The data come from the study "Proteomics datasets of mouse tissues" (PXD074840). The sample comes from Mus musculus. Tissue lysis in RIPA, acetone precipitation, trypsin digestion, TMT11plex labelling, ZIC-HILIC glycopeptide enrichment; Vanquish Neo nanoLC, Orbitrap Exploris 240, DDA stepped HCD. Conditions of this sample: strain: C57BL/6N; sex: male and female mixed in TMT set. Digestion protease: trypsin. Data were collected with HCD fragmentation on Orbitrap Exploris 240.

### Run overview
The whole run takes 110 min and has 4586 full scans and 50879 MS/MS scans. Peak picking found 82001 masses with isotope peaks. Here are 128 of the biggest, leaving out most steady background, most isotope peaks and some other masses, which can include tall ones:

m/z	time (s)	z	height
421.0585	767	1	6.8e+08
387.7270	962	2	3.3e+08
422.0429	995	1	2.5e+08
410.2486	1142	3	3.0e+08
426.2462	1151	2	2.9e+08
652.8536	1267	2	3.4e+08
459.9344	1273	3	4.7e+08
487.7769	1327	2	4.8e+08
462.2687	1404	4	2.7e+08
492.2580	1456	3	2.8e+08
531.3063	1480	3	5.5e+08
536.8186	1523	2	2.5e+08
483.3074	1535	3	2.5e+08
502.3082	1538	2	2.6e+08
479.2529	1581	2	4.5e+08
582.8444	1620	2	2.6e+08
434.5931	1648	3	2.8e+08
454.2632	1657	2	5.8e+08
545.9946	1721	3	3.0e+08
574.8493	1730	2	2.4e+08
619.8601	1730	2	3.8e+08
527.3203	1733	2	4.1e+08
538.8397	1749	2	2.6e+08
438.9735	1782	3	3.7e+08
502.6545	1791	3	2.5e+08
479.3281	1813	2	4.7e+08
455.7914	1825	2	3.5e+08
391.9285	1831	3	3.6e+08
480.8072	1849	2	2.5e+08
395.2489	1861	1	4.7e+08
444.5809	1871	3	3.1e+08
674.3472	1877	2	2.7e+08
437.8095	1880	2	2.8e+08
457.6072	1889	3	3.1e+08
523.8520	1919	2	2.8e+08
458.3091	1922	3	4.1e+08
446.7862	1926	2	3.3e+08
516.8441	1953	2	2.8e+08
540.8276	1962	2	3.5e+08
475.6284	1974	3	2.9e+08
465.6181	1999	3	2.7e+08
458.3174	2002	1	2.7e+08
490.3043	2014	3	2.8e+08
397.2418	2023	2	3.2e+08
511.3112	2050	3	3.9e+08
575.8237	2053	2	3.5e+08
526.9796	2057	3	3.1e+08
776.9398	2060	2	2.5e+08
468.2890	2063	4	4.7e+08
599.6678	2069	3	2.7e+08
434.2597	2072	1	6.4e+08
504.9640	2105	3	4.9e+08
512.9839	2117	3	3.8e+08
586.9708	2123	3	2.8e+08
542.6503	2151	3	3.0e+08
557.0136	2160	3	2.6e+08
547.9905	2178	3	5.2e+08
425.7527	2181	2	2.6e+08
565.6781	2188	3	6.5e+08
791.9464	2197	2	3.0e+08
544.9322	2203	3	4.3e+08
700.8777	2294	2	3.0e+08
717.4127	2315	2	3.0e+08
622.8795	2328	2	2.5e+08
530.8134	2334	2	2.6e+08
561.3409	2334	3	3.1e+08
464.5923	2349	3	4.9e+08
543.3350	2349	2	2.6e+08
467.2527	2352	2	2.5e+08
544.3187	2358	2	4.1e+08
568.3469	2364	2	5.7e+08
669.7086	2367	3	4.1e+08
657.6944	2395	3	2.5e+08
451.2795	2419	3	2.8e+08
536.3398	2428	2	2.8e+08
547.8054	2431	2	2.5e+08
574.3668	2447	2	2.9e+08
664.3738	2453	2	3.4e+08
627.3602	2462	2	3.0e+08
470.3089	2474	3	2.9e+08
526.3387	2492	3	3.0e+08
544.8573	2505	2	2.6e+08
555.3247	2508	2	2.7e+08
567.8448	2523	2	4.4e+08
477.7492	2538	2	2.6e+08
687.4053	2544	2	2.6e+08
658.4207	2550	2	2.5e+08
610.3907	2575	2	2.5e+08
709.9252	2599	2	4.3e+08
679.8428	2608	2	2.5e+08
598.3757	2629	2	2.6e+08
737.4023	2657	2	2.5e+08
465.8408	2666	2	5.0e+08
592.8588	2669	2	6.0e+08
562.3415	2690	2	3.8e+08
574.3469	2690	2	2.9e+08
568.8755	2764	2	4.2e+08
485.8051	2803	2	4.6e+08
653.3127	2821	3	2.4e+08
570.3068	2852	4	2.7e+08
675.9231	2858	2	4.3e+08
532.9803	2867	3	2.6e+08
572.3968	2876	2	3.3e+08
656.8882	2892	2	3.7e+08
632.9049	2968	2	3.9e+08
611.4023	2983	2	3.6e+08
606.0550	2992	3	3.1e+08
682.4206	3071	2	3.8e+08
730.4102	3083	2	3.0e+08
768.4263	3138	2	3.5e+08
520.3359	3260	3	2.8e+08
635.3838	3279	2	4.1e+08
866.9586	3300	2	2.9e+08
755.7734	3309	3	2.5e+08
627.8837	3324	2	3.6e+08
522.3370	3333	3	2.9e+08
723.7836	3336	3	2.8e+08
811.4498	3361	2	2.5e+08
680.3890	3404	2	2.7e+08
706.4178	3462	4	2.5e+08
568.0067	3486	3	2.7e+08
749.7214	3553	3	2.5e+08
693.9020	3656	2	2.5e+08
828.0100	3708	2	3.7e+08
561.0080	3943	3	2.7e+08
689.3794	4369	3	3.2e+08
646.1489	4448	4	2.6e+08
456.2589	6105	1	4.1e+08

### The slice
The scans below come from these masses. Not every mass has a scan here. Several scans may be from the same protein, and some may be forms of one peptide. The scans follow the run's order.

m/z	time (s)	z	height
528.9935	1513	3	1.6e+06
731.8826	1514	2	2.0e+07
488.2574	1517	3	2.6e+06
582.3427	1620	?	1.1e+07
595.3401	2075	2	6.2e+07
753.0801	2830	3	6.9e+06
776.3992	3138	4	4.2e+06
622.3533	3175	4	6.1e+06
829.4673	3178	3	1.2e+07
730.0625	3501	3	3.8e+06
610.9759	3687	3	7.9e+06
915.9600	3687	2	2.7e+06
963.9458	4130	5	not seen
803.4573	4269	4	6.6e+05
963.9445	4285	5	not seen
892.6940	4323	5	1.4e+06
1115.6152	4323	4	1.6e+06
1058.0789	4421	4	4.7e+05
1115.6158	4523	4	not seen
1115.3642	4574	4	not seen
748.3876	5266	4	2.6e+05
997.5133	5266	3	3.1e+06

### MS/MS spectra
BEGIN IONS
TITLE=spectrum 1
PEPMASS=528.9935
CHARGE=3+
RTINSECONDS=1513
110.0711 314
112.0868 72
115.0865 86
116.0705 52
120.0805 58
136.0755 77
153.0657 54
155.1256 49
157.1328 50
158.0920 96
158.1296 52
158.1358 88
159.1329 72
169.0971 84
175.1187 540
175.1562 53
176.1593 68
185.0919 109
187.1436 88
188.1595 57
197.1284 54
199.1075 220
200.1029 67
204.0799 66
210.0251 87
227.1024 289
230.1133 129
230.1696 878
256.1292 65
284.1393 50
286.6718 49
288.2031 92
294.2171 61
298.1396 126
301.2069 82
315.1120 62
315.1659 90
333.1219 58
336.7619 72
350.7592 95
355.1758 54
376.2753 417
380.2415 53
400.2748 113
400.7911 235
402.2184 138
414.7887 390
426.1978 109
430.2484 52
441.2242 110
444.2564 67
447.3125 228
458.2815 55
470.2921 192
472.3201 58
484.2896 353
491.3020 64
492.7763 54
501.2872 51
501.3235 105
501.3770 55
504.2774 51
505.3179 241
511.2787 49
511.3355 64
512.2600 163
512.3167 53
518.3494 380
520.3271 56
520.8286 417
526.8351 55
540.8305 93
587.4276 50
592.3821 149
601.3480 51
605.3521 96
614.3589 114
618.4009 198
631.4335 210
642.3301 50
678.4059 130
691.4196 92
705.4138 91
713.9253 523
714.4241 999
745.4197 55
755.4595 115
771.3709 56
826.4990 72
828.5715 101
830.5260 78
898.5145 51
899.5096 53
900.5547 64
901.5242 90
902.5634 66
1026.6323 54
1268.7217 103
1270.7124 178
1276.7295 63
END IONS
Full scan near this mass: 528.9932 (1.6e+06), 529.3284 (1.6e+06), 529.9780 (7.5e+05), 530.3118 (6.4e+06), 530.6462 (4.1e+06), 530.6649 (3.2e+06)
Assignment: [TMT6plex]-GDK[TMT6plex]AHIEK[TMT6plex] - 0.99
Identified fragments:
mz,ion
230.1696,whole tag
376.2753,y1
484.2896,b5 2+
110.0711,immonium H
505.3179,y2
618.4009,y3
592.3821,y6 2+
402.2184,b2
755.4595,y4
605.3521,b7 2+
540.8305,b6 2+
826.4990,y5
380.2415,b3 2+

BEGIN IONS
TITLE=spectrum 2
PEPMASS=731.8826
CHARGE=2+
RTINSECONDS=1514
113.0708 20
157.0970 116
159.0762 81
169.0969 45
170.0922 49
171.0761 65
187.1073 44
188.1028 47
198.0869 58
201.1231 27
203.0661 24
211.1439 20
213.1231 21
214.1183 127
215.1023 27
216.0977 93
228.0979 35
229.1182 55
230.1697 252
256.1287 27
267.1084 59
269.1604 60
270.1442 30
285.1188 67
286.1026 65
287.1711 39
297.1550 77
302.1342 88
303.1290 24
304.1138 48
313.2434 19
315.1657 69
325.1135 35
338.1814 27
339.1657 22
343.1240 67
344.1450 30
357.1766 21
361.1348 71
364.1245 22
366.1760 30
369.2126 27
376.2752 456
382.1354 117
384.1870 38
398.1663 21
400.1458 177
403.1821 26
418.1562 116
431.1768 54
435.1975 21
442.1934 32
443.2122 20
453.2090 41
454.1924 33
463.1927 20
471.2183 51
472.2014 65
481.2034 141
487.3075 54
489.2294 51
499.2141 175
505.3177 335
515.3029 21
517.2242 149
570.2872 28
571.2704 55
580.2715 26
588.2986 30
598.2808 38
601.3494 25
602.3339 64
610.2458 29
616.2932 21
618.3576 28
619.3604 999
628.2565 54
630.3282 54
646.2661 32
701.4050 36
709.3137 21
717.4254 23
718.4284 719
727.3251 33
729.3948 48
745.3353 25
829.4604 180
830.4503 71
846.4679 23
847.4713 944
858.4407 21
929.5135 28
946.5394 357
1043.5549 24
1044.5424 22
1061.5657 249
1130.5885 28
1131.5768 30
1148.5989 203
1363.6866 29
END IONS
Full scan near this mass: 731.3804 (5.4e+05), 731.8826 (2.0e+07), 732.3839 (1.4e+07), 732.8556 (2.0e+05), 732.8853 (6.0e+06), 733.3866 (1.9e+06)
Assignment: VGGTSDVEVNEK[TMT6plex] - 0.99
Identified fragments:
mz,ion
619.3604,y3
847.4713,y5
718.4284,y4
376.2752,y1
946.5394,y6
505.3177,y2
230.1697,whole tag
1061.5657,y7
1148.5989,y8
829.4604,y5-H2O
499.2141,b6-H2O
517.2242,b6
214.1183,b3
157.0970,b2
216.0977,int GGT
302.1342,int SDV
159.0762,int GT
297.1550,b4-H2O
361.1348,int GTSD
830.4503,y5-NH3
315.1657,b4
472.2014,int EVNE
286.1026,int TSD-H2O
602.3339,y3-NH3
198.0869,int GGT-H2O
229.1182,int VE
431.1768,int SDVE
487.3075,y2-H2O
489.2294,a6
304.1138,int TSD
187.1073,int DV-CO
287.1711,a4
384.1870,b5-H2O
598.2808,b7-H2O
701.4050,y4-NH3
727.3251,b8-H2O
344.1450,int DVE
588.2986,a7
1131.5768,y8-NH3
1363.6866,y11
929.5135,y6-NH3
1130.5885,y8-H2O
201.1231,int VE-CO
215.1023,int DV
403.1821,int TSDV
601.3494,y3-H2O
745.3353,b8
203.0661,int SD
303.1290,int GGTS
1043.5549,y7-H2O
1044.5424,y7-NH3
616.2932,b7
443.2122,int DVEV

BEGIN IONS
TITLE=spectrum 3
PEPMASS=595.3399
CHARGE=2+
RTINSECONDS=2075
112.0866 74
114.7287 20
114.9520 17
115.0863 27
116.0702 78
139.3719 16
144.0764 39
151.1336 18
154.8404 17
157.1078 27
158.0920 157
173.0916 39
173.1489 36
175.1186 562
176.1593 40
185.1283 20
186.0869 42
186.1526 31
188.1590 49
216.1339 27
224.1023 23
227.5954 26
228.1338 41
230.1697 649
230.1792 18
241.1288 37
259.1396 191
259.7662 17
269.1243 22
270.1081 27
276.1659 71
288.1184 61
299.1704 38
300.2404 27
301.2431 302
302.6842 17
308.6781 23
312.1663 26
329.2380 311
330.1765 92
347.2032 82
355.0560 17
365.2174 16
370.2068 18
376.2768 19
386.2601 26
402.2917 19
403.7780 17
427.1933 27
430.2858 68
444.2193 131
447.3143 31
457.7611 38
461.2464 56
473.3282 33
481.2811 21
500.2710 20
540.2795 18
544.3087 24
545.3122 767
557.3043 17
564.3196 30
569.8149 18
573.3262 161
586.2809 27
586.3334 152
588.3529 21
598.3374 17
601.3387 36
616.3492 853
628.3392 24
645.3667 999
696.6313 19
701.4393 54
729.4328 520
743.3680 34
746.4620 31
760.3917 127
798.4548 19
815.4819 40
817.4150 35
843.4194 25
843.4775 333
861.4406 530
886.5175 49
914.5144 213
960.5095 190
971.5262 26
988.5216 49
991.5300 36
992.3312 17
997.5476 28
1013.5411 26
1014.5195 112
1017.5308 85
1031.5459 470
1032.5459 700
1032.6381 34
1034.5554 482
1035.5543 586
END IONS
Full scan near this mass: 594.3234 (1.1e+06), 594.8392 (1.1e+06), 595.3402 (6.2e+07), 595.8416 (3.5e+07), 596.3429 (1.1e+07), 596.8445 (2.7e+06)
Assignment: [TMT6plex]-VTDALNATR - 0.99
Identified fragments:
mz,ion
645.3667,y6
616.3492,b4
545.3122,b3
230.1697,whole tag
175.1186,y1
861.4406,y8
729.4328,b5
843.4775,b6
329.2380,b1
301.2431,a1
914.5144,b7
259.1396,y2-NH3
158.0920,y1-NH3
586.3334,prec-H2O 2+
444.2193,y4-NH3
760.3917,y7
330.1765,y3-NH3
347.2032,y3
112.0866,immonium R-NH3
276.1659,y2
430.2858,b2
288.1184,int TDA
461.2464,y4
701.4393,a5
886.5175,a7
186.0869,int NA
228.1338,int LN
815.4819,a6
173.0916,int AT
299.1704,int ALN
743.3680,y7-NH3
997.5476,b8-H2O
270.1081,int TDA-H2O
157.1078,y1-H2O
628.3392,y6-NH3
588.3529,a4
185.1283,int AL
402.2917,a2
370.2068,int ALNA
557.3043,y5-NH3
598.3374,b4-H2O

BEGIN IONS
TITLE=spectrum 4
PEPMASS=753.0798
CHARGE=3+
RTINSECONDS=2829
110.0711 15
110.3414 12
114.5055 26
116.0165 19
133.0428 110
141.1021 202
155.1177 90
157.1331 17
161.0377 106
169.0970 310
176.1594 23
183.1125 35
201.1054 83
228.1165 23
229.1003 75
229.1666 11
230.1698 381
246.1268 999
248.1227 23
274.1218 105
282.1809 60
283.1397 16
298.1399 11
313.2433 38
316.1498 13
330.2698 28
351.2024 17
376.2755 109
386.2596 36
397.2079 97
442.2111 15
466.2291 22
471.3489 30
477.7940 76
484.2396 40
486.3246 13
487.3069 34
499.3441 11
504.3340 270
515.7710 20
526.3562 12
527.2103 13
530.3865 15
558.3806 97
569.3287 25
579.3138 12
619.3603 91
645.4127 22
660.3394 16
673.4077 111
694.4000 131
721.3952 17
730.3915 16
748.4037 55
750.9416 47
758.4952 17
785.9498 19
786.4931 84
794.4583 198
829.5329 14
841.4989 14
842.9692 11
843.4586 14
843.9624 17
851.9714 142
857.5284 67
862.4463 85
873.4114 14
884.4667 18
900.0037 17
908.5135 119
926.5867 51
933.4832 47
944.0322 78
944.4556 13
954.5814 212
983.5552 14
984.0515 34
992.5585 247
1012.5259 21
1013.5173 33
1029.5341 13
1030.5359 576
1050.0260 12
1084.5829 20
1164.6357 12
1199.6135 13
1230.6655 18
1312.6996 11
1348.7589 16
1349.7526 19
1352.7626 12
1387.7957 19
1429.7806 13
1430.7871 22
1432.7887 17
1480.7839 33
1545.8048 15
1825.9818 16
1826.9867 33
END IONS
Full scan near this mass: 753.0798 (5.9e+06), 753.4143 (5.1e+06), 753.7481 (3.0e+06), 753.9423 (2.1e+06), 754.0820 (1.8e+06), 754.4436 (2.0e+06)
Assignment: C[Carbamidomethyl]IPALDSLK[TMT6plex]PANEDQK[TMT6plex] - 0.99
Identified fragments:
mz,ion
246.1268,a2
1030.5359,y7
230.1698,whole tag
169.0970,int PA
504.3340,y2
992.5585,y14 2+
141.1021,int PA-CO
794.4583,y10 2+
851.9714,y11 2+
694.4000,y8 2+
908.5135,y12 2+
673.4077,int DSLK[TMT6plex]
133.0428,a1
376.2755,y1
274.1218,b2
558.3806,int SLK[TMT6plex]
397.2079,int PALD
619.3603,y3
862.4463,y5
944.0322,y13 2+
282.1809,int IPA
748.4037,y4
750.9416,y9 2+
933.4832,y6
484.2396,int PALDS
487.3069,y2-NH3
984.0515,y14-NH3 2+
1013.5173,y7-NH3
471.3489,int LK[TMT6plex]
1012.5259,y7-H2O
515.7710,y7 2+
785.9498,y10-NH3 2+
1387.7957,y8
900.0037,y12-NH3 2+
843.9624,y11-NH3 2+ isotope
730.3915,y4-H2O
283.1397,int PAN
442.2111,b4
843.4586,y11-NH3 2+
983.5552,y14-H2O 2+
527.2103,int PANED
486.3246,y2-H2O
316.1498,int LDS
526.3562,int K[TMT6plex]PA
298.1399,int LDS-H2O
842.9692,y11-H2O 2+

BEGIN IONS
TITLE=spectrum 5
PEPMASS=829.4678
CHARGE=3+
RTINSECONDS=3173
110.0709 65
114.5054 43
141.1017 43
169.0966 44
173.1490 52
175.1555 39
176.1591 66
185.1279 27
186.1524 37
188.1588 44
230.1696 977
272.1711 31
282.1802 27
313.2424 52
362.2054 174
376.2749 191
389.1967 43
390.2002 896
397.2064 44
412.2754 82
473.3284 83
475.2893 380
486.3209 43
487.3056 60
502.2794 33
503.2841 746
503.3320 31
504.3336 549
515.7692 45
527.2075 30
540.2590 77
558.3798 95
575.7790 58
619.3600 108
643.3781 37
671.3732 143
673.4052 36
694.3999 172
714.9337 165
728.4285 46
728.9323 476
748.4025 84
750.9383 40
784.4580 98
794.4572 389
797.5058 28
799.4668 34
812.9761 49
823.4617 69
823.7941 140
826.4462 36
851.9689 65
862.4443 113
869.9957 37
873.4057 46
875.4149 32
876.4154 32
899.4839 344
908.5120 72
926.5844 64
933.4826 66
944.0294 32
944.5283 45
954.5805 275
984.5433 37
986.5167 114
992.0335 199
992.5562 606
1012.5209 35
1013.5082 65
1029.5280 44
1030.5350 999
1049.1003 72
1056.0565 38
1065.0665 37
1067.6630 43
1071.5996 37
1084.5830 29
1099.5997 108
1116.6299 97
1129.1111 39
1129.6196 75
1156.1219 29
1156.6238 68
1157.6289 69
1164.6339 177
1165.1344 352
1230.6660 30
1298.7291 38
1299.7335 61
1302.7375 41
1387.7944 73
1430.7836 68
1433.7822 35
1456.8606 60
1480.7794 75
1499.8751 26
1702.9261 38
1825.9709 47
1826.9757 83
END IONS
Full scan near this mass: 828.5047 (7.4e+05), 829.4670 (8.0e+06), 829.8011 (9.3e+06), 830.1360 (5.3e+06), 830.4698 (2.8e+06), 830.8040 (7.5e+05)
Against scan 4, the neutral mass is about 229.16 Da heavier. The peaks in common include that scan's y8, y8 2+, y9 2+, y10 2+, y11 2+, y12 2+, y13 2+ and y14 2+. Shifted by that mass: scan 4's b2 to 503.2841, b4 to 671.3732.
Assignment: [TMT6plex]-C[Carbamidomethyl]IPALDSLK[TMT6plex]PANEDQK[TMT6plex] - 0.99
Identified fragments:
mz,ion
1030.5350,y7
230.1696,whole tag
390.2002,b1
503.2841,b2
992.5562,y14 2+
504.3336,y2
728.9323,b9 2+
794.4572,y10 2+
475.2893,a2
899.4839,b6
992.0335,b14 2+
376.2749,y1
362.2054,a1
694.3999,y8 2+
671.3732,b4
823.7941,prec-NH3 3+
986.5167,b7
862.4443,y5
1099.5997,b8
619.3600,y3
784.4580,b5
558.3798,int SLK[TMT6plex]
748.4025,y4
1387.7944,y8
1049.1003,y15 2+
908.5120,y12 2+
823.4617,prec-H2O 3+
933.4826,y6
1013.5082,y7-NH3
851.9689,y11 2+
487.3056,y2-NH3
1456.8606,b9
812.9761,b11 2+
944.5283,y13 2+ isotope
515.7692,y7 2+
397.2064,int PALD
169.0966,int PA
486.3209,y2-H2O
141.1017,int PA-CO
750.9383,y9 2+
1056.0565,b15 2+
1702.9261,y11
1071.5996,a8
643.3781,a4
869.9957,b12 2+
673.4052,int DSLK[TMT6plex]
1012.5209,y7-H2O
944.0294,y13 2+
527.2075,int PANED
185.1279,int AL
282.1802,int IPA

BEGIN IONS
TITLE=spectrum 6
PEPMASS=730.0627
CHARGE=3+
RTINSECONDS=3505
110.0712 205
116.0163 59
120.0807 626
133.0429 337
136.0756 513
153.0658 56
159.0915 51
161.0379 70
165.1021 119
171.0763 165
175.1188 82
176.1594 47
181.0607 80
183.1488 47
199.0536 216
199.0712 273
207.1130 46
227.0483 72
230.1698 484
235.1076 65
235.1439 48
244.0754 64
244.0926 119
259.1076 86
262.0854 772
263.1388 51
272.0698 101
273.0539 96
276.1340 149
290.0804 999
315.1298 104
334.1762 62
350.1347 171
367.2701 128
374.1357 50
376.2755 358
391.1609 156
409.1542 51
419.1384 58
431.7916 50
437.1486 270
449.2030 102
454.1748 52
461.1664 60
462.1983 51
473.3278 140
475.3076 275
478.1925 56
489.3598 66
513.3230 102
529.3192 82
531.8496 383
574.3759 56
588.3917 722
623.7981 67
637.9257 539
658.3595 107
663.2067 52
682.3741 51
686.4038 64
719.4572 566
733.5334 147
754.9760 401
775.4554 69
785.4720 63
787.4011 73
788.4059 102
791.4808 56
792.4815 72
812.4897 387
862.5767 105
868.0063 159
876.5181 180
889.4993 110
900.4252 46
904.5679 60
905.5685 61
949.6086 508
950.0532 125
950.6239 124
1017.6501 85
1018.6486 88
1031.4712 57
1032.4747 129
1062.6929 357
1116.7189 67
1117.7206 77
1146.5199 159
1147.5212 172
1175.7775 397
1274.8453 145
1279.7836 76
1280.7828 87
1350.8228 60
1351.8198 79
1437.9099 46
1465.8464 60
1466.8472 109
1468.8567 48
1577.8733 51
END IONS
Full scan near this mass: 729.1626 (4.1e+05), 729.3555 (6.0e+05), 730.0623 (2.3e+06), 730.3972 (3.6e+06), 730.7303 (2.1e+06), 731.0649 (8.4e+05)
Assignment: C[Carbamidomethyl]EFQDAYVLLSEK[TMT6plex]K[TMT6plex] - 0.99
Identified fragments:
mz,ion
290.0804,b2
262.0854,a2
588.3917,y6 2+
120.0807,immonium F
719.4572,y8 2+
637.9257,y7 2+
136.0756,immonium Y
949.6086,y4
230.1698,whole tag
754.9760,y9 2+
1175.7775,y6
812.4897,y10 2+
531.8496,y5 2+
376.2755,y1
1062.6929,y5
133.0429,a1
475.3076,y4 2+
437.1486,b3
876.5181,y11 2+
350.1347,int DAY
868.0063,y11-NH3 2+
391.1609,int FQD
276.1340,int FQ
733.5334,y2
1274.8453,y7
367.2701,y2 2+
950.0532,y12 2+
244.0926,int QD
862.5767,y3
315.1298,int QDA
449.2030,int DAYV
272.0698,b2-H2O
235.1076,int AY
334.1762,int AYV
419.1384,b3-H2O
478.1925,int QDAY
663.2067,b5-NH3
409.1542,a3
462.1983,int FQDA
263.1388,int YV
431.7916,y3 2+
235.1439,int YV-CO
1437.9099,y8
207.1130,int AY-CO

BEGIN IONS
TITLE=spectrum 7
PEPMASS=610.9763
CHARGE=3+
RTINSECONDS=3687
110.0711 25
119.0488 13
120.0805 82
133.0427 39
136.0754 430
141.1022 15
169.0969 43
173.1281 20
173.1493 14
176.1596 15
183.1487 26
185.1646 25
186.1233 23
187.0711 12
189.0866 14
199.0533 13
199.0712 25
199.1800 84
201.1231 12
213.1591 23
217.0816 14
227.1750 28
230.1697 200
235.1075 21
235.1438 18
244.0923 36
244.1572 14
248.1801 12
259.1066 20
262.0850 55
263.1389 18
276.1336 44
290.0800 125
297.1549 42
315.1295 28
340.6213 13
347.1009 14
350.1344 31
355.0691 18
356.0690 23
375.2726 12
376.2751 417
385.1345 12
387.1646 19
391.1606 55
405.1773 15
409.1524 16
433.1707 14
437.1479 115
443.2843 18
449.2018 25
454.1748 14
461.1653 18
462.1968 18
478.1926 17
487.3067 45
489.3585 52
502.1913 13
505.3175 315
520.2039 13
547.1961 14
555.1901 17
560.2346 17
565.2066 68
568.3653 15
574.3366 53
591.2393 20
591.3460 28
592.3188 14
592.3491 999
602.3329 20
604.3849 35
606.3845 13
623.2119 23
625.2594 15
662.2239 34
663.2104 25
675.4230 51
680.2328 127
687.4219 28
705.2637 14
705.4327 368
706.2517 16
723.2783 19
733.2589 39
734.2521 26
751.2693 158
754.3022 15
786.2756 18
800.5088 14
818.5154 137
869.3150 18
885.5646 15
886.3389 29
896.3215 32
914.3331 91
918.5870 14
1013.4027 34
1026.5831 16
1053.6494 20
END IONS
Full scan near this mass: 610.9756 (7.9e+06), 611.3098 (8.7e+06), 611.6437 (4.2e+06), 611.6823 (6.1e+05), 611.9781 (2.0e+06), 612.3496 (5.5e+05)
Against scan 6, the neutral mass is about 357.26 Da lighter. The peaks in common include that scan's b2, b3 and y1. Moved by the same mass: that scan's y3 to 505.3175 (y2 here), y4 to 592.3491 (y3 here), y5 to 705.4327 (y4 here), y6 to 818.5154 (y5 here).
Assignment: C[Carbamidomethyl]EFQDAYVLLSEK[TMT6plex] - 0.99
Identified fragments:
mz,ion
592.3491,y3
136.0754,immonium Y
376.2751,y1
705.4327,y4
505.3175,y2
230.1697,whole tag
751.2693,b6
818.5154,y5
680.2328,b5
290.0800,b2
437.1479,b3
914.3331,b7
199.1800,int LL-CO
120.0805,immonium F
565.2066,b4
262.0850,a2
391.1606,int FQD
574.3366,y3-H2O
487.3067,y2-H2O
276.1336,int FQ
133.0427,a1
733.2589,b6-H2O
244.0923,int QD
662.2239,b5-H2O
1013.4027,b8
896.3215,b7-H2O
350.1344,int DAY
886.3389,a7
687.4219,y4-H2O
315.1295,int QDA
227.1750,int LL
199.0712,int SE-H2O
449.2018,int DAYV
185.1646,int VL-CO
663.2104,b5-NH3
213.1591,int VL
235.1075,int AY
173.1281,int LS-CO
723.2783,a6
387.1646,int EFQ-H2O
462.1968,int FQDA
263.1389,int YV
235.1438,int YV-CO
478.1926,int QDAY
409.1524,a3
405.1773,int EFQ
244.1572,y2-H2O 2+
189.0866,int SE-CO
547.1961,b4-H2O
800.5088,y5-H2O
217.0816,int SE
520.2039,int EFQD
201.1231,int LS
187.0711,int DA

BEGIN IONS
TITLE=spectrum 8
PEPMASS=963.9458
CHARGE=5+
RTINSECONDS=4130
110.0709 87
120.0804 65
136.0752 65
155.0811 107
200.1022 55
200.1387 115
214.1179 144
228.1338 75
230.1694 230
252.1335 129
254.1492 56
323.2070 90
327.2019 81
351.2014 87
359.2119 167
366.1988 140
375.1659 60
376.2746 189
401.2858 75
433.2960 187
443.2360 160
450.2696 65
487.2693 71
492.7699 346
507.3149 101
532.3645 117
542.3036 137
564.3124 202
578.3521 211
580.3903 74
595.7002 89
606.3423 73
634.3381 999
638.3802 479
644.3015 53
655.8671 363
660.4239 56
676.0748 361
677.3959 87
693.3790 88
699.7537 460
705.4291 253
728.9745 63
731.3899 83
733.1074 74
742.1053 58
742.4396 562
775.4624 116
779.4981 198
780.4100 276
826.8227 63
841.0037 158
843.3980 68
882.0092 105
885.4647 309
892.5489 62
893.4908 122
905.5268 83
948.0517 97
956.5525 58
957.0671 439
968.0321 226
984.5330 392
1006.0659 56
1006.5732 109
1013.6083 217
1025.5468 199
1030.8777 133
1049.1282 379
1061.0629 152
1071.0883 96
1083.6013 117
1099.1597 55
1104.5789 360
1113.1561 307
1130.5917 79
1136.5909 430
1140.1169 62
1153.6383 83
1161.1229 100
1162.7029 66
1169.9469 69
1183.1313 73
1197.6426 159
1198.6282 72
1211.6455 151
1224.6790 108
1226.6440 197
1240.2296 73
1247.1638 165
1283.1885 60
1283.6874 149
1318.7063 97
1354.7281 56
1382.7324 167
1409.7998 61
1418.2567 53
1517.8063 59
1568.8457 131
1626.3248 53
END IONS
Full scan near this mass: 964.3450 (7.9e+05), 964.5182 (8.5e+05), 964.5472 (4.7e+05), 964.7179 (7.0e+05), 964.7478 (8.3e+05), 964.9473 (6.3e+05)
Assignment: [TMT6plex]-K[TMT6plex]QSK[TMT6plex]PVTTPEEIAQVATISANGDK[TMT6plex]DIGNIISDAMK[TMT6plex] - 0.99
Identified fragments:
mz,ion
742.4396,b14 3+
638.3802,b11 3+
699.7537,b13 3+
957.0671,b11 2+
1049.1282,b13 2+
676.0748,b12 3+
1113.1561,b14 2+
780.4100,y5
230.1694,whole tag
968.0321,y14 2+
1013.6083,b12 2+
578.3521,y3
779.4981,b8 2+
376.2746,y1
893.4908,y6
775.4624,b15 3+
1006.5732,y7
882.0092,y12 2+
507.3149,y2
693.3790,y4
580.3903,b4 2+
1240.2296,b17-NH3 2+
728.9745,b7 2+
892.5489,b10 2+

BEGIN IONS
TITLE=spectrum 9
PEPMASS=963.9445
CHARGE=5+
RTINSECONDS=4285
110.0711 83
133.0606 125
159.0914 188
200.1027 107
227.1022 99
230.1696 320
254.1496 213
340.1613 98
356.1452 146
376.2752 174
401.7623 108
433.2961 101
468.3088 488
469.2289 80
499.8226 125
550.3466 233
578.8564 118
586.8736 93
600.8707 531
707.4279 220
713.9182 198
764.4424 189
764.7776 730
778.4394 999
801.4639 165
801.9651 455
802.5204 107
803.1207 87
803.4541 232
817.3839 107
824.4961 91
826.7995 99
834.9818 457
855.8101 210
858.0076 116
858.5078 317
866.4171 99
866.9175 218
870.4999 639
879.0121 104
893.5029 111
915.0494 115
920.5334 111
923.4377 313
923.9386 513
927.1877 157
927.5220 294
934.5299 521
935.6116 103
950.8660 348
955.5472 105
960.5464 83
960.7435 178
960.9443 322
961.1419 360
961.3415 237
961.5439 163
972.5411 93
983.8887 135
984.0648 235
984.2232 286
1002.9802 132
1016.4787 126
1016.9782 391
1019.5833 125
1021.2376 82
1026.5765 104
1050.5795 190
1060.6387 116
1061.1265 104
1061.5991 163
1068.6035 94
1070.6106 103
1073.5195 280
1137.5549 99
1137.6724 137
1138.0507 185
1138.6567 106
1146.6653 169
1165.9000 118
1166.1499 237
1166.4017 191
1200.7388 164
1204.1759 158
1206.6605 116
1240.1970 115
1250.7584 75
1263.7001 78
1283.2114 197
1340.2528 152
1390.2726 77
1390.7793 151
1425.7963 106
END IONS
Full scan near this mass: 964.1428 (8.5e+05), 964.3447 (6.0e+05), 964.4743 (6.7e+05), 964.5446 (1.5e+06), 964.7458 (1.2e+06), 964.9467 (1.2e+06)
Assignment: [TMT6plex]-QSK[TMT6plex]PVTTPEEIAQVATISANGDK[TMT6plex]DIGNIISDAMK[TMT6plex]K[TMT6plex] - 0.98
Identified fragments:
mz,ion
778.4394,b10 2+
764.7776,y15 3+
870.4999,b12 2+
600.8707,b7 2+
934.5299,b13 2+
468.3088,y4 2+
834.9818,b11 2+
961.1419,prec-NH3 5+ 3rd isotope
960.9443,prec-NH3 5+ 2nd isotope
230.1696,whole tag
984.0648,b14 2+
550.3466,b6 2+
707.4279,y13 3+
713.9182,b9 2+
960.7435,prec-NH3 5+ isotope
376.2752,y1
1146.6653,y15 2+
1200.7388,b7
1061.5991,b16-NH3 2+
356.1452,int PEE
1137.6724,y6
1019.5833,b15 2+
499.8226,b5 2+
1060.6387,y13 2+
401.7623,b3 2+
802.5204,b3
935.6116,y4
824.4961,y11 2+
960.5464,prec-NH3 5+
469.2289,int PEEI
1250.7584,y7

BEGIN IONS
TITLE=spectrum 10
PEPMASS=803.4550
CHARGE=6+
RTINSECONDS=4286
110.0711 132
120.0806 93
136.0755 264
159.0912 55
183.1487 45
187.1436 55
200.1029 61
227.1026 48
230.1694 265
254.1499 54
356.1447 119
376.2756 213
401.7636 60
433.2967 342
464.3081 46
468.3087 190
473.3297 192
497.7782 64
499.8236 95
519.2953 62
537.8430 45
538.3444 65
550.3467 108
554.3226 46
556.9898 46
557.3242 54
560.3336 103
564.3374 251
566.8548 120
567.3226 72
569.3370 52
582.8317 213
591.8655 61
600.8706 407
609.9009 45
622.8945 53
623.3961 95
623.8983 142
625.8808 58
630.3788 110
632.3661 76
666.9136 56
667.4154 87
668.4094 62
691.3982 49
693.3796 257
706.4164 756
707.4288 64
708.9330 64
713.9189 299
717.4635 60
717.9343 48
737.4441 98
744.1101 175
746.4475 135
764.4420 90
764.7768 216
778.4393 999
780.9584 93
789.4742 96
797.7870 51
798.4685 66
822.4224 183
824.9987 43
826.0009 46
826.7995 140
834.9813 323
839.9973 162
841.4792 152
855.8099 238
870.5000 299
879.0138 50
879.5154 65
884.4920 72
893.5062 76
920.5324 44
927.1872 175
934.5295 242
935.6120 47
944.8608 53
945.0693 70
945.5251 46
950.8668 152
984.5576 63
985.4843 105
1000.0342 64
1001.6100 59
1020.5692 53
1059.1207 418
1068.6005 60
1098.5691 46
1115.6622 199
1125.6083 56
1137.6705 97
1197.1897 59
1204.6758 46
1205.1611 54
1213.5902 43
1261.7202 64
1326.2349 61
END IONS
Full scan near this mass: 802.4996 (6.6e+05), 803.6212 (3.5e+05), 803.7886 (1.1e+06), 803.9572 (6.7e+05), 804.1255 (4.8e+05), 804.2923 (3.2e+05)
The same neutral mass as scan 9, at another charge and at about the same time. Recurring here: that scan's b12 2+, b13 2+, y1, y4, y4 2+, y6, y13 3+ and y15 3+.
Assignment: [TMT6plex]-QSK[TMT6plex]PVTTPEEIAQVATISANGDK[TMT6plex]DIGNIISDAMK[TMT6plex]K[TMT6plex] - 0.90
Identified fragments:
mz,ion
778.4393,b10 2+
600.8706,b7 2+
834.9813,b11 2+
713.9189,b9 2+
870.5000,b12 2+
230.1694,whole tag
934.5295,b13 2+
764.7768,y15 3+
376.2756,y1
468.3087,y4 2+
356.1447,int PEE
550.3467,b6 2+
560.3336,y6-H2O 2+
1137.6705,y6
499.8236,b5 2+
707.4288,y13 3+
591.8655,b7-H2O 2+
401.7636,b3 2+
625.8808,y7 2+
569.3370,y6 2+
935.6120,y4
1204.6758,prec 4+

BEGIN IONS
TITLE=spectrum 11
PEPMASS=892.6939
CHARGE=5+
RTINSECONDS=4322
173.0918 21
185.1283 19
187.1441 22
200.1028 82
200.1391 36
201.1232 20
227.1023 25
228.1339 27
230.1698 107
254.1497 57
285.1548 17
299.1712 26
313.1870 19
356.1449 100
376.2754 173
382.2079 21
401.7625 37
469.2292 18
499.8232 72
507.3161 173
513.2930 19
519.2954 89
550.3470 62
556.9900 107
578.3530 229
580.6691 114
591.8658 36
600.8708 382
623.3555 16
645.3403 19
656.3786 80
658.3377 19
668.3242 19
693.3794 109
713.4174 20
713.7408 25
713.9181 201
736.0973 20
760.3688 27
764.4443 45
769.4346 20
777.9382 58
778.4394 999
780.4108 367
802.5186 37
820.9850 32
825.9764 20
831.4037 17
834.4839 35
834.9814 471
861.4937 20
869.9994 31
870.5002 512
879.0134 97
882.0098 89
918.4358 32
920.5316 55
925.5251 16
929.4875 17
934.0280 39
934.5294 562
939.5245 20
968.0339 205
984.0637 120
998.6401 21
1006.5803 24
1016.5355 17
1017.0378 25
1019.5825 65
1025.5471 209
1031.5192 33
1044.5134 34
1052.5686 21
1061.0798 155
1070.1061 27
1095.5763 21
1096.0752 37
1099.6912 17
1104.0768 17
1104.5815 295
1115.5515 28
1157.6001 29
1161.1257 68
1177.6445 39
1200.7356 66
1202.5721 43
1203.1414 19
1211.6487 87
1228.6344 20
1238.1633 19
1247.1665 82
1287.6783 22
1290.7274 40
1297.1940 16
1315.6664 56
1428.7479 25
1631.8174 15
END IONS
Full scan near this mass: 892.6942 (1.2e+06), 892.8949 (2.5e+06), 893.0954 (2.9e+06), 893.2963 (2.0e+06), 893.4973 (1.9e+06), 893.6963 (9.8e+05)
Relative to scan 9, the neutral mass is about 356.25 Da lighter. Shared peaks include scan 9's b9 2+, b10 2+, b11 2+, b12 2+, b13 2+, b14 2+, b15 2+ and y1.
Assignment: [TMT6plex]-QSK[TMT6plex]PVTTPEEIAQVATISAN[Deamidated]GDK[TMT6plex]DIGNIISDAMK[TMT6plex] - 0.98
Identified fragments:
mz,ion
778.4394,b10 2+
934.5294,b13 2+
870.5002,b12 2+
834.9814,b11 2+
600.8708,b7 2+
780.4108,y5
1104.5815,y17 2+
578.3530,y3
1025.5471,y15 2+
968.0339,y14 2+
713.9181,b9 2+
376.2754,y1
507.3161,y2
984.0637,b14 2+
693.3794,y4
230.1698,whole tag
356.1449,int PEE
882.0098,y12 2+
1211.6487,y19 2+
200.1028,int AQ
1247.1665,y20 2+
499.8232,b5 2+
1161.1257,y18 2+
1200.7356,b7
1019.5825,b15 2+
550.3470,b6 2+
1290.7274,y10
1177.6445,y9
401.7625,b3 2+
1096.0752,y17-NH3 2+
802.5186,b3
591.8658,b7-H2O 2+
200.1391,int QV-CO
1070.1061,b16 2+
228.1339,int QV
299.1712,int AQV
1017.0378,y15-NH3 2+
227.1023,int PE
1006.5803,y7
1095.5763,y17-H2O 2+
173.0918,int AT
998.6401,b5
939.5245,y13 2+
825.9764,b11-H2O 2+
769.4346,b10-H2O 2+
861.4937,b12-H2O 2+
201.1232,int VT
313.1870,int IAQ
185.1283,int IA
668.3242,int PEEIAQ
1238.1633,y20-H2O 2+
1203.1414,y19-NH3 2+
645.3403,int N[Deamidated]GDK[TMT6plex]
469.2292,int PEEI
1016.5355,y15-H2O 2+
285.1548,int IGN
1099.6912,b6
925.5251,b13-H2O 2+

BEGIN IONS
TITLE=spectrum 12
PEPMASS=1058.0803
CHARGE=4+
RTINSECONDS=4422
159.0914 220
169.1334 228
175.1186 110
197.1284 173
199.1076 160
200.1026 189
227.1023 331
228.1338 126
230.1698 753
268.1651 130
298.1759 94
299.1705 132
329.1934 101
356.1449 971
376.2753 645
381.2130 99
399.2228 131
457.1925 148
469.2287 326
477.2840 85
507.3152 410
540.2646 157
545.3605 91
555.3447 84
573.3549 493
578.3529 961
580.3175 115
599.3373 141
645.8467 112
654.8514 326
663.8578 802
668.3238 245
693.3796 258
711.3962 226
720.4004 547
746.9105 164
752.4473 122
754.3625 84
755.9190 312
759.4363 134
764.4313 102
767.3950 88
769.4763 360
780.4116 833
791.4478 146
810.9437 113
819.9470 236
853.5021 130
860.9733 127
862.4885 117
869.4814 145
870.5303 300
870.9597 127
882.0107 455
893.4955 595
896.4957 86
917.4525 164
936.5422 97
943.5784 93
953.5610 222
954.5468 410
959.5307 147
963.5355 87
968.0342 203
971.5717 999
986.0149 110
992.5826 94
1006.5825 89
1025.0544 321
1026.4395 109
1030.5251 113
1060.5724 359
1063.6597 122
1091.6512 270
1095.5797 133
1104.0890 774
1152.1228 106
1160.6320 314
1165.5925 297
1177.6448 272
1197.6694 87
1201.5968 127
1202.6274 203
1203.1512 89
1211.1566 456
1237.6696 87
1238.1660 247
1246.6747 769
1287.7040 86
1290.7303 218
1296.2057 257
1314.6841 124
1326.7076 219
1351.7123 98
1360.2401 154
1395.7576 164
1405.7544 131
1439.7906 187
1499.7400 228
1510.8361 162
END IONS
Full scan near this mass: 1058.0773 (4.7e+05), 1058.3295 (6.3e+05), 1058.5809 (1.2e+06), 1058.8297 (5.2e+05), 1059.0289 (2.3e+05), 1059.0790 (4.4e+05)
Against scan 11, the neutral mass is about 230.14 Da lighter. Shared peaks include that scan's y3, y4, y5, y7, y9, y10, y12 2+ and y14 2+.
Assignment: QSK[TMT6plex]PVTTPEEIAQVATISANGDK[TMT6plex]DIGNIISDAMK[TMT6plex] - 0.99
Identified fragments:
mz,ion
971.5717,b7
356.1449,int PEE
578.3529,y3
780.4116,y5
663.8578,b10 2+
1104.0890,y17 2+
1246.6747,y20 2+
230.1698,whole tag
376.2753,y1
893.4955,y6
720.4004,b11 2+
573.3549,b3
1211.1566,y19 2+
882.0107,y12 2+
507.3152,y2
954.5468,b7-NH3
769.4763,b5
1060.5724,y16 2+
227.1023,int PE
469.2287,int PEEI
654.8514,b10-H2O 2+
1025.0544,y15 2+
1160.6320,y18 2+
755.9190,b12 2+
870.5303,b6
1177.6448,y9
693.3796,y4
1296.2057,y21 2+
1238.1660,y20-NH3 2+
668.3238,int PEEIAQ
819.9470,b13 2+
169.1334,int PV-CO
711.3962,b11-H2O 2+
953.5610,b7-H2O
1326.7076,b10
1290.7303,y10
968.0342,y14 2+
200.1026,int AQ
1439.7906,b11
197.1284,int PV
746.9105,b12-H2O 2+
1395.7576,y23 2+
1510.8361,b12
199.1076,int TP
540.2646,int PEEIA
1360.2401,y22 2+
457.1925,int TPEE
869.4814,b14 2+
599.3373,b9 2+
1095.5797,y17-NH3 2+
299.1705,int AQV
399.2228,int PVTT
1405.7544,y11
853.5021,b6-NH3
860.9733,b14-NH3 2+
228.1338,int QV
752.4473,b5-NH3
580.3175,y9-H2O 2+
810.9437,b13-H2O 2+
1152.1228,y18-NH3 2+
1351.7123,y22-NH3 2+
298.1759,int PVT
943.5784,a7
545.3605,a3
1006.5825,y7
1237.6696,y20-H2O 2+
1197.6694,b9
896.4957,b15-NH3 2+
1287.7040,y21-NH3 2+
477.2840,b7-H2O 2+
555.3447,b3-H2O

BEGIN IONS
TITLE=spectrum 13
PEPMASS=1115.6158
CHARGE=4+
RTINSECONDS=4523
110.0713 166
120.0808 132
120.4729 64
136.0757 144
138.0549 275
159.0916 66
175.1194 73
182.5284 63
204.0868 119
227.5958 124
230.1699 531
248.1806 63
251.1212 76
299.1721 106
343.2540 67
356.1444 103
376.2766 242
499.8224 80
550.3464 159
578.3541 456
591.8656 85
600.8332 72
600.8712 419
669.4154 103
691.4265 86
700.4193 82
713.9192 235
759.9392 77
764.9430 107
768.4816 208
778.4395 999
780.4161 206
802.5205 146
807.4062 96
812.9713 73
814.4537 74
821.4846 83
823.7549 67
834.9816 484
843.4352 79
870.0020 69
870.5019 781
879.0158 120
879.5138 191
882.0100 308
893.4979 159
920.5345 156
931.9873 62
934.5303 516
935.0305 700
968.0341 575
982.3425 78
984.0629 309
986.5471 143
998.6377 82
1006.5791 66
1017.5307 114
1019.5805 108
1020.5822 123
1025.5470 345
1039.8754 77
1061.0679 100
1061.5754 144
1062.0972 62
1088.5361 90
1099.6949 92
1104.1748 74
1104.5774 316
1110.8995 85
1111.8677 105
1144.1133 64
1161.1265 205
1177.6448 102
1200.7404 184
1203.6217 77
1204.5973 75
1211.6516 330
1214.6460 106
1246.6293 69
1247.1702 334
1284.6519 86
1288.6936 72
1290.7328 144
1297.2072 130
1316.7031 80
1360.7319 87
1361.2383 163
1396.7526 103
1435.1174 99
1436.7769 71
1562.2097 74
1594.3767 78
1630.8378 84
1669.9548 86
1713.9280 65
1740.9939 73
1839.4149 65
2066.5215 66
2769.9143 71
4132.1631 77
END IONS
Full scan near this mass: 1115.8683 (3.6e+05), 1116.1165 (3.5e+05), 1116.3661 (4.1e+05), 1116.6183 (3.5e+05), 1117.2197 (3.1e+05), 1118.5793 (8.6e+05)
Same neutral mass as scan 11, at another charge, but 3 min later. Shared peaks include scan 11's y10, y12 2+, y14 2+, y15 2+, y17 2+, y18 2+, y19 2+ and y20 2+.
Assignment: [TMT6plex]-QSK[TMT6plex]PVTTPEEIAQVATISAN[Deamidated]GDK[TMT6plex]DIGNIISDAMK[TMT6plex] - 0.95
Identified fragments:
mz,ion
778.4395,b10 2+
870.5019,b12 2+
935.0305,b13 2+ isotope
968.0341,y14 2+
230.1699,whole tag
934.5303,b13 2+
834.9816,b11 2+
578.3541,y3
600.8712,b7 2+
1025.5470,y15 2+
1247.1702,y20 2+
1211.6516,y19 2+
1104.5774,y17 2+
984.0629,b14 2+
882.0100,y12 2+
376.2766,y1
713.9192,b9 2+
780.4161,y5
1161.1265,y18 2+
1200.7404,b7
1361.2383,y22 2+ isotope
893.4979,y6
550.3464,b6 2+
802.5205,b3
1061.5754,y16 2+ isotope
1290.7328,y10
1019.5805,b15 2+
299.1721,int AQV
356.1444,int PEE
1177.6448,y9
1061.0679,y16 2+
1099.6949,b6
1360.7319,y22 2+
591.8656,b7-H2O 2+
998.6377,b5
499.8224,b5 2+
1006.5791,y7

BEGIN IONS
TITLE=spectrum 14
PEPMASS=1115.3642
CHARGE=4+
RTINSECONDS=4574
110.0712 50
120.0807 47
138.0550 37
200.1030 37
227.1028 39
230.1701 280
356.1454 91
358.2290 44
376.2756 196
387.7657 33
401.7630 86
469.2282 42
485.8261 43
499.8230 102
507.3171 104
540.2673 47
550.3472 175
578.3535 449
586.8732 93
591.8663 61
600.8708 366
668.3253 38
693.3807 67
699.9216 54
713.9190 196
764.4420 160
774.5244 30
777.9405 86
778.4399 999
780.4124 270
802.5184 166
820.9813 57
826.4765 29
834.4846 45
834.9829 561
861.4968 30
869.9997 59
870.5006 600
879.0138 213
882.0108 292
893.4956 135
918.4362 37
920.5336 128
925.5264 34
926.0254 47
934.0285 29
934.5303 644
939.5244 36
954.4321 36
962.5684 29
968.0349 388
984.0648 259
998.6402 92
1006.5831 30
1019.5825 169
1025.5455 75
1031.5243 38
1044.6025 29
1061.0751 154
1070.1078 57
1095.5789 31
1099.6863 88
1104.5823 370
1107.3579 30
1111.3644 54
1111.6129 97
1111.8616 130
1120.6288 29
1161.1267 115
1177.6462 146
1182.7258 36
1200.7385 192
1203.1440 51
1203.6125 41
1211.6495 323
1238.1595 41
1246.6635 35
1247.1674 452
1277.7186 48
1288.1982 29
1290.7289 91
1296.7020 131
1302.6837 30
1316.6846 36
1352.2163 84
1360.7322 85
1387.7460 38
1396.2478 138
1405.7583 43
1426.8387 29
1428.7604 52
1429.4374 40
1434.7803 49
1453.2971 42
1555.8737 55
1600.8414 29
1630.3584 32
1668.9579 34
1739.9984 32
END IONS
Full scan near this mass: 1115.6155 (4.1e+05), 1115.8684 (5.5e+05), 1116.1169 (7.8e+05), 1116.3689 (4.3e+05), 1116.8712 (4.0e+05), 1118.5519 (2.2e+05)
Against scan 12, the neutral mass is about 229.14 Da heavier. The peaks in common include that scan's y5, y6, y7, y9, y10, y11, y12 2+ and y14 2+. Moved by the same mass, divided by the ion's charge: that scan's b6 to 1099.6863, b9 2+ to 713.9190, b10 to 1555.8737, b10 2+ to 778.4399, b11 to 1668.9579.
Assignment: [TMT6plex]-QSK[TMT6plex]PVTTPEEIAQVATISANGDK[TMT6plex]DIGNIISDAMK[TMT6plex] - 0.99
Identified fragments:
mz,ion
778.4399,b10 2+
934.5303,b13 2+
870.5006,b12 2+
834.9829,b11 2+
578.3535,y3
968.0349,y14 2+
600.8708,b7 2+
882.0108,y12 2+
230.1701,whole tag
780.4124,y5
984.0648,b14 2+
376.2756,y1
713.9190,b9 2+
1200.7385,b7
550.3472,b6 2+
1019.5825,b15 2+
802.5184,b3
1177.6462,y9
893.4956,y6
507.3171,y2
499.8230,b5 2+
998.6402,b5
356.1454,int PEE
1290.7289,y10
1099.6863,b6
401.7630,b3 2+
693.3807,y4
591.8663,b7-H2O 2+
1070.1078,b16 2+
1555.8737,b10
926.0254,b13-NH3 2+
540.2673,int PEEIA
358.2290,b1
1405.7583,y11
469.2282,int PEEI
1238.1595,y20-NH3 2+
227.1028,int PE
668.3253,int PEEIAQ
1387.7460,y11-H2O
200.1030,int AQ
1182.7258,b7-H2O
939.5244,y13 2+
1668.9579,b11
925.5264,b13-H2O 2+
1739.9984,b12
1095.5789,y17-NH3 2+
774.5244,a3
861.4968,b12-H2O 2+
1006.5831,y7
826.4765,b11-NH3 2+
1120.6288,y8
1426.8387,b9

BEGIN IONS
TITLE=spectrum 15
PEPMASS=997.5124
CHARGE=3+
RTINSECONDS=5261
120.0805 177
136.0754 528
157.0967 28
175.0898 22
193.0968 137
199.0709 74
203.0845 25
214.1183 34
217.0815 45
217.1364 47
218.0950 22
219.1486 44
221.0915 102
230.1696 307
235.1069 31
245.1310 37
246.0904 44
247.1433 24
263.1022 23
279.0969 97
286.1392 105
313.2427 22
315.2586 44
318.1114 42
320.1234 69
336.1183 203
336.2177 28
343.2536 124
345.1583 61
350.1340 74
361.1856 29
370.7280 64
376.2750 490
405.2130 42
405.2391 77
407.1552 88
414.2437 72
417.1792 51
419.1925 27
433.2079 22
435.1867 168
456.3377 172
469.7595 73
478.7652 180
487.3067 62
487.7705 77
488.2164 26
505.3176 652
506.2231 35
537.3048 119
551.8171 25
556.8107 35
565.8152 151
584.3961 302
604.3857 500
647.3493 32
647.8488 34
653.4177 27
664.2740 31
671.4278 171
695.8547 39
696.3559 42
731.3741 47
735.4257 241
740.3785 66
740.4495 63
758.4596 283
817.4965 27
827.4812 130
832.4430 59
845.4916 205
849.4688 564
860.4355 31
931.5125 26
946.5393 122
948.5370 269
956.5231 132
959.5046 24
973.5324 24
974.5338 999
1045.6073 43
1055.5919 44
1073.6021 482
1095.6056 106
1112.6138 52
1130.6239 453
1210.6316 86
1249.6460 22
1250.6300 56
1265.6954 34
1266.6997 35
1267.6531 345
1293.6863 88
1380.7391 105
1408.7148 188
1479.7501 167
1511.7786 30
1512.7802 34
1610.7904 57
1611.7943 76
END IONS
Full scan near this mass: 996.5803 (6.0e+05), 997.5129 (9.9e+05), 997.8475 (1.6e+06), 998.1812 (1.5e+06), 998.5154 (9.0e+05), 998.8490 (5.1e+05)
Assignment: [TMT6plex]-ILQSSSEVGYDAMLGDFVNMVEK[TMT6plex] - 0.99
Identified fragments:
mz,ion
974.5338,b7
505.3176,y2
849.4688,y5
136.0754,immonium Y
604.3857,y3
376.2750,y1
1073.6021,b8
1130.6239,b9
1267.6531,y9
230.1696,whole tag
584.3961,b3
758.4596,b5
948.5370,y6
735.4257,y4
845.4916,b6
336.1183,int GYD
1408.7148,b11
120.0805,immonium F
456.3377,b2
671.4278,b4
435.1867,int VGYD
1479.7501,b12
193.0968,int GY-CO
956.5231,b7-H2O
827.4812,b6-H2O
343.2536,b1
946.5393,a7
1095.6056,y7
1380.7391,y10
286.1392,int EVG
221.0915,int GY
279.0969,int YD
407.1552,int GYDA
1293.6863,b10
1210.6316,y8
1611.7943,b13 isotope
199.0709,int SE-H2O
350.1340,int YDA
320.1234,int GDF
740.4495,b5-H2O
487.3067,y2-H2O
345.1583,int VNM
832.4430,y5-NH3
1610.7904,b13
1250.6300,y9-NH3
1112.6138,b9-H2O
417.1792,int MLGD
217.1364,int ML-CO
217.0815,int SE
315.2586,a1
246.0904,int NM
219.1486,int FV-CO
1055.5919,b8-H2O
1045.6073,a8
318.1114,int DAM
245.1310,int ML
1266.6997,a10 isotope
1265.6954,a10
214.1183,int VN
1512.7802,y11 isotope
235.1069,int DF-CO
1511.7786,y11
361.1856,int FVN
157.0967,int VG
419.1925,int GDFV
817.4965,a6
653.4177,b4-H2O
931.5125,y6-NH3
203.0845,int AM
247.1433,int FV
263.1022,int DF
175.0898,int AM-CO
1249.6460,y9-H2O
433.2079,int LGDF
218.0950,int NM-CO

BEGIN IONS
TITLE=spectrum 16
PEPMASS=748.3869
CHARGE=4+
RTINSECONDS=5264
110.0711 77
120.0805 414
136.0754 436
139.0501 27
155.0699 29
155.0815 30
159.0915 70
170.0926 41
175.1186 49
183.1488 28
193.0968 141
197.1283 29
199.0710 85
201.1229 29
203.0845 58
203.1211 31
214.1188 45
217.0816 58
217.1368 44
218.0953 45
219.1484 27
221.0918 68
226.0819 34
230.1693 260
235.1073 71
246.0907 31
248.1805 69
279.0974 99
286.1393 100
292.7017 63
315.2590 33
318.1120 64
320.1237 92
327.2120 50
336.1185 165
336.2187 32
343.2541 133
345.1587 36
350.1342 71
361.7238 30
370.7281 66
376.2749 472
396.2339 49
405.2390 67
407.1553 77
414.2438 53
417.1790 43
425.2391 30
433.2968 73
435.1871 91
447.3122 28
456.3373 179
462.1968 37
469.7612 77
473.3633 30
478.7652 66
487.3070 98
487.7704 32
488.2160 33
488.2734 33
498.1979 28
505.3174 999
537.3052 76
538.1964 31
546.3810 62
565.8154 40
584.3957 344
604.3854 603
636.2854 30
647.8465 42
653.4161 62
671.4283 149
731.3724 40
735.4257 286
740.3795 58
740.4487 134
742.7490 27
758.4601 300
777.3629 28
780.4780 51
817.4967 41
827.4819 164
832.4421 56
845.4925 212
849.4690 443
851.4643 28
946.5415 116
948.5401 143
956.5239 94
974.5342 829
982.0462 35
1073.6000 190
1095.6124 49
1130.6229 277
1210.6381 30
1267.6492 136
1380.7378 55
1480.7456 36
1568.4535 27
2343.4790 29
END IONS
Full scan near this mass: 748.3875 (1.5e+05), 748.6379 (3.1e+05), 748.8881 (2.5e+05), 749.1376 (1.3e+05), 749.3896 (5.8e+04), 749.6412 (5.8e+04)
The same neutral mass as scan 15, at another charge and at about the same time. The peaks in common include that scan's y3, y4, y5, y6, y7, y8, y9 and y10.
Assignment: [TMT6plex]-ILQSSSEVGYDAMLGDFVNMVEK[TMT6plex] - 0.99
Identified fragments:
mz,ion
505.3174,y2
974.5342,b7
604.3854,y3
376.2749,y1
849.4690,y5
136.0754,immonium Y
120.0805,immonium F
584.3957,b3
758.4601,b5
735.4257,y4
1130.6229,b9
230.1693,whole tag
845.4925,b6
1073.6000,b8
456.3373,b2
336.1185,int GYD
827.4819,b6-H2O
671.4283,b4
948.5401,y6
193.0968,int GY-CO
1267.6492,y9
740.4487,b5-H2O
343.2541,b1
946.5415,a7
286.1393,int EVG
279.0974,int YD
487.3070,y2-H2O
956.5239,b7-H2O
320.1237,int GDF
435.1871,int VGYD
199.0710,int SE-H2O
407.1553,int GYDA
350.1342,int YDA
221.0918,int GY
318.1120,int DAM
653.4161,b4-H2O
203.0845,int AM
217.0816,int SE
832.4421,y5-NH3
1380.7378,y10
1095.6124,y7
218.0953,int NM-CO
214.1188,int VN
417.1790,int MLGD
817.4967,a6
345.1587,int VNM
315.2590,a1
246.0907,int NM
1210.6381,y8
425.2391,y5 2+

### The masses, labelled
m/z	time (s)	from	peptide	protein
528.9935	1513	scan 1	[TMT6plex]-GDK[TMT6plex]AHIEK[TMT6plex]	Hspd1
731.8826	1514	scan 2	VGGTSDVEVNEK[TMT6plex]	Hspd1
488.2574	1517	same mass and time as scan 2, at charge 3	VGGTSDVEVNEK[TMT6plex]	Hspd1
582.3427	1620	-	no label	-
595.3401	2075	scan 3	[TMT6plex]-VTDALNATR	Hspd1
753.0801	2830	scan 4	C[Carbamidomethyl]IPALDSLK[TMT6plex]PANEDQK[TMT6plex]	Hspd1
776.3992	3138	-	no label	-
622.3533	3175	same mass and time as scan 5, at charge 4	[TMT6plex]-C[Carbamidomethyl]IPALDSLK[TMT6plex]PANEDQK[TMT6plex]	Hspd1
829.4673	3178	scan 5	[TMT6plex]-C[Carbamidomethyl]IPALDSLK[TMT6plex]PANEDQK[TMT6plex]	Hspd1
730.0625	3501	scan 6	C[Carbamidomethyl]EFQDAYVLLSEK[TMT6plex]K[TMT6plex]	Hspd1
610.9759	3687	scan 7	C[Carbamidomethyl]EFQDAYVLLSEK[TMT6plex]	Hspd1
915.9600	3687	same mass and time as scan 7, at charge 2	C[Carbamidomethyl]EFQDAYVLLSEK[TMT6plex]	Hspd1
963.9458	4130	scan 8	[TMT6plex]-K[TMT6plex]QSK[TMT6plex]PVTTPEEIAQVATISANGDK[TMT6plex]DIGNIISDAMK[TMT6plex]	Hspd1
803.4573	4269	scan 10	[TMT6plex]-QSK[TMT6plex]PVTTPEEIAQVATISANGDK[TMT6plex]DIGNIISDAMK[TMT6plex]K[TMT6plex]	Hspd1
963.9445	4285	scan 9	[TMT6plex]-QSK[TMT6plex]PVTTPEEIAQVATISANGDK[TMT6plex]DIGNIISDAMK[TMT6plex]K[TMT6plex]	Hspd1
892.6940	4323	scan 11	[TMT6plex]-QSK[TMT6plex]PVTTPEEIAQVATISAN[Deamidated]GDK[TMT6plex]DIGNIISDAMK[TMT6plex]	Hspd1
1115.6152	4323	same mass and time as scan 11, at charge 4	[TMT6plex]-QSK[TMT6plex]PVTTPEEIAQVATISAN[Deamidated]GDK[TMT6plex]DIGNIISDAMK[TMT6plex]	Hspd1
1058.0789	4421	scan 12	QSK[TMT6plex]PVTTPEEIAQVATISANGDK[TMT6plex]DIGNIISDAMK[TMT6plex]	Hspd1
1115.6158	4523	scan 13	[TMT6plex]-QSK[TMT6plex]PVTTPEEIAQVATISAN[Deamidated]GDK[TMT6plex]DIGNIISDAMK[TMT6plex]	Hspd1
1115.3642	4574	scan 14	[TMT6plex]-QSK[TMT6plex]PVTTPEEIAQVATISANGDK[TMT6plex]DIGNIISDAMK[TMT6plex]	Hspd1
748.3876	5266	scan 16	[TMT6plex]-ILQSSSEVGYDAMLGDFVNMVEK[TMT6plex]	Hspd1
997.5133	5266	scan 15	[TMT6plex]-ILQSSSEVGYDAMLGDFVNMVEK[TMT6plex]	Hspd1

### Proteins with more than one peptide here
- Scans 1, 2, 3, 4, 5, 6, 7, 8, 9, 10, 11, 12, 13, 14, 15 and 16: 10 peptides of 60 kDa heat shock protein, mitochondrial (Hspd1, P63038). These scans cover residues 157-192, 237-250, 362-369, 406-417, 421-429, 447-462 and 494-516 of its 573 residues.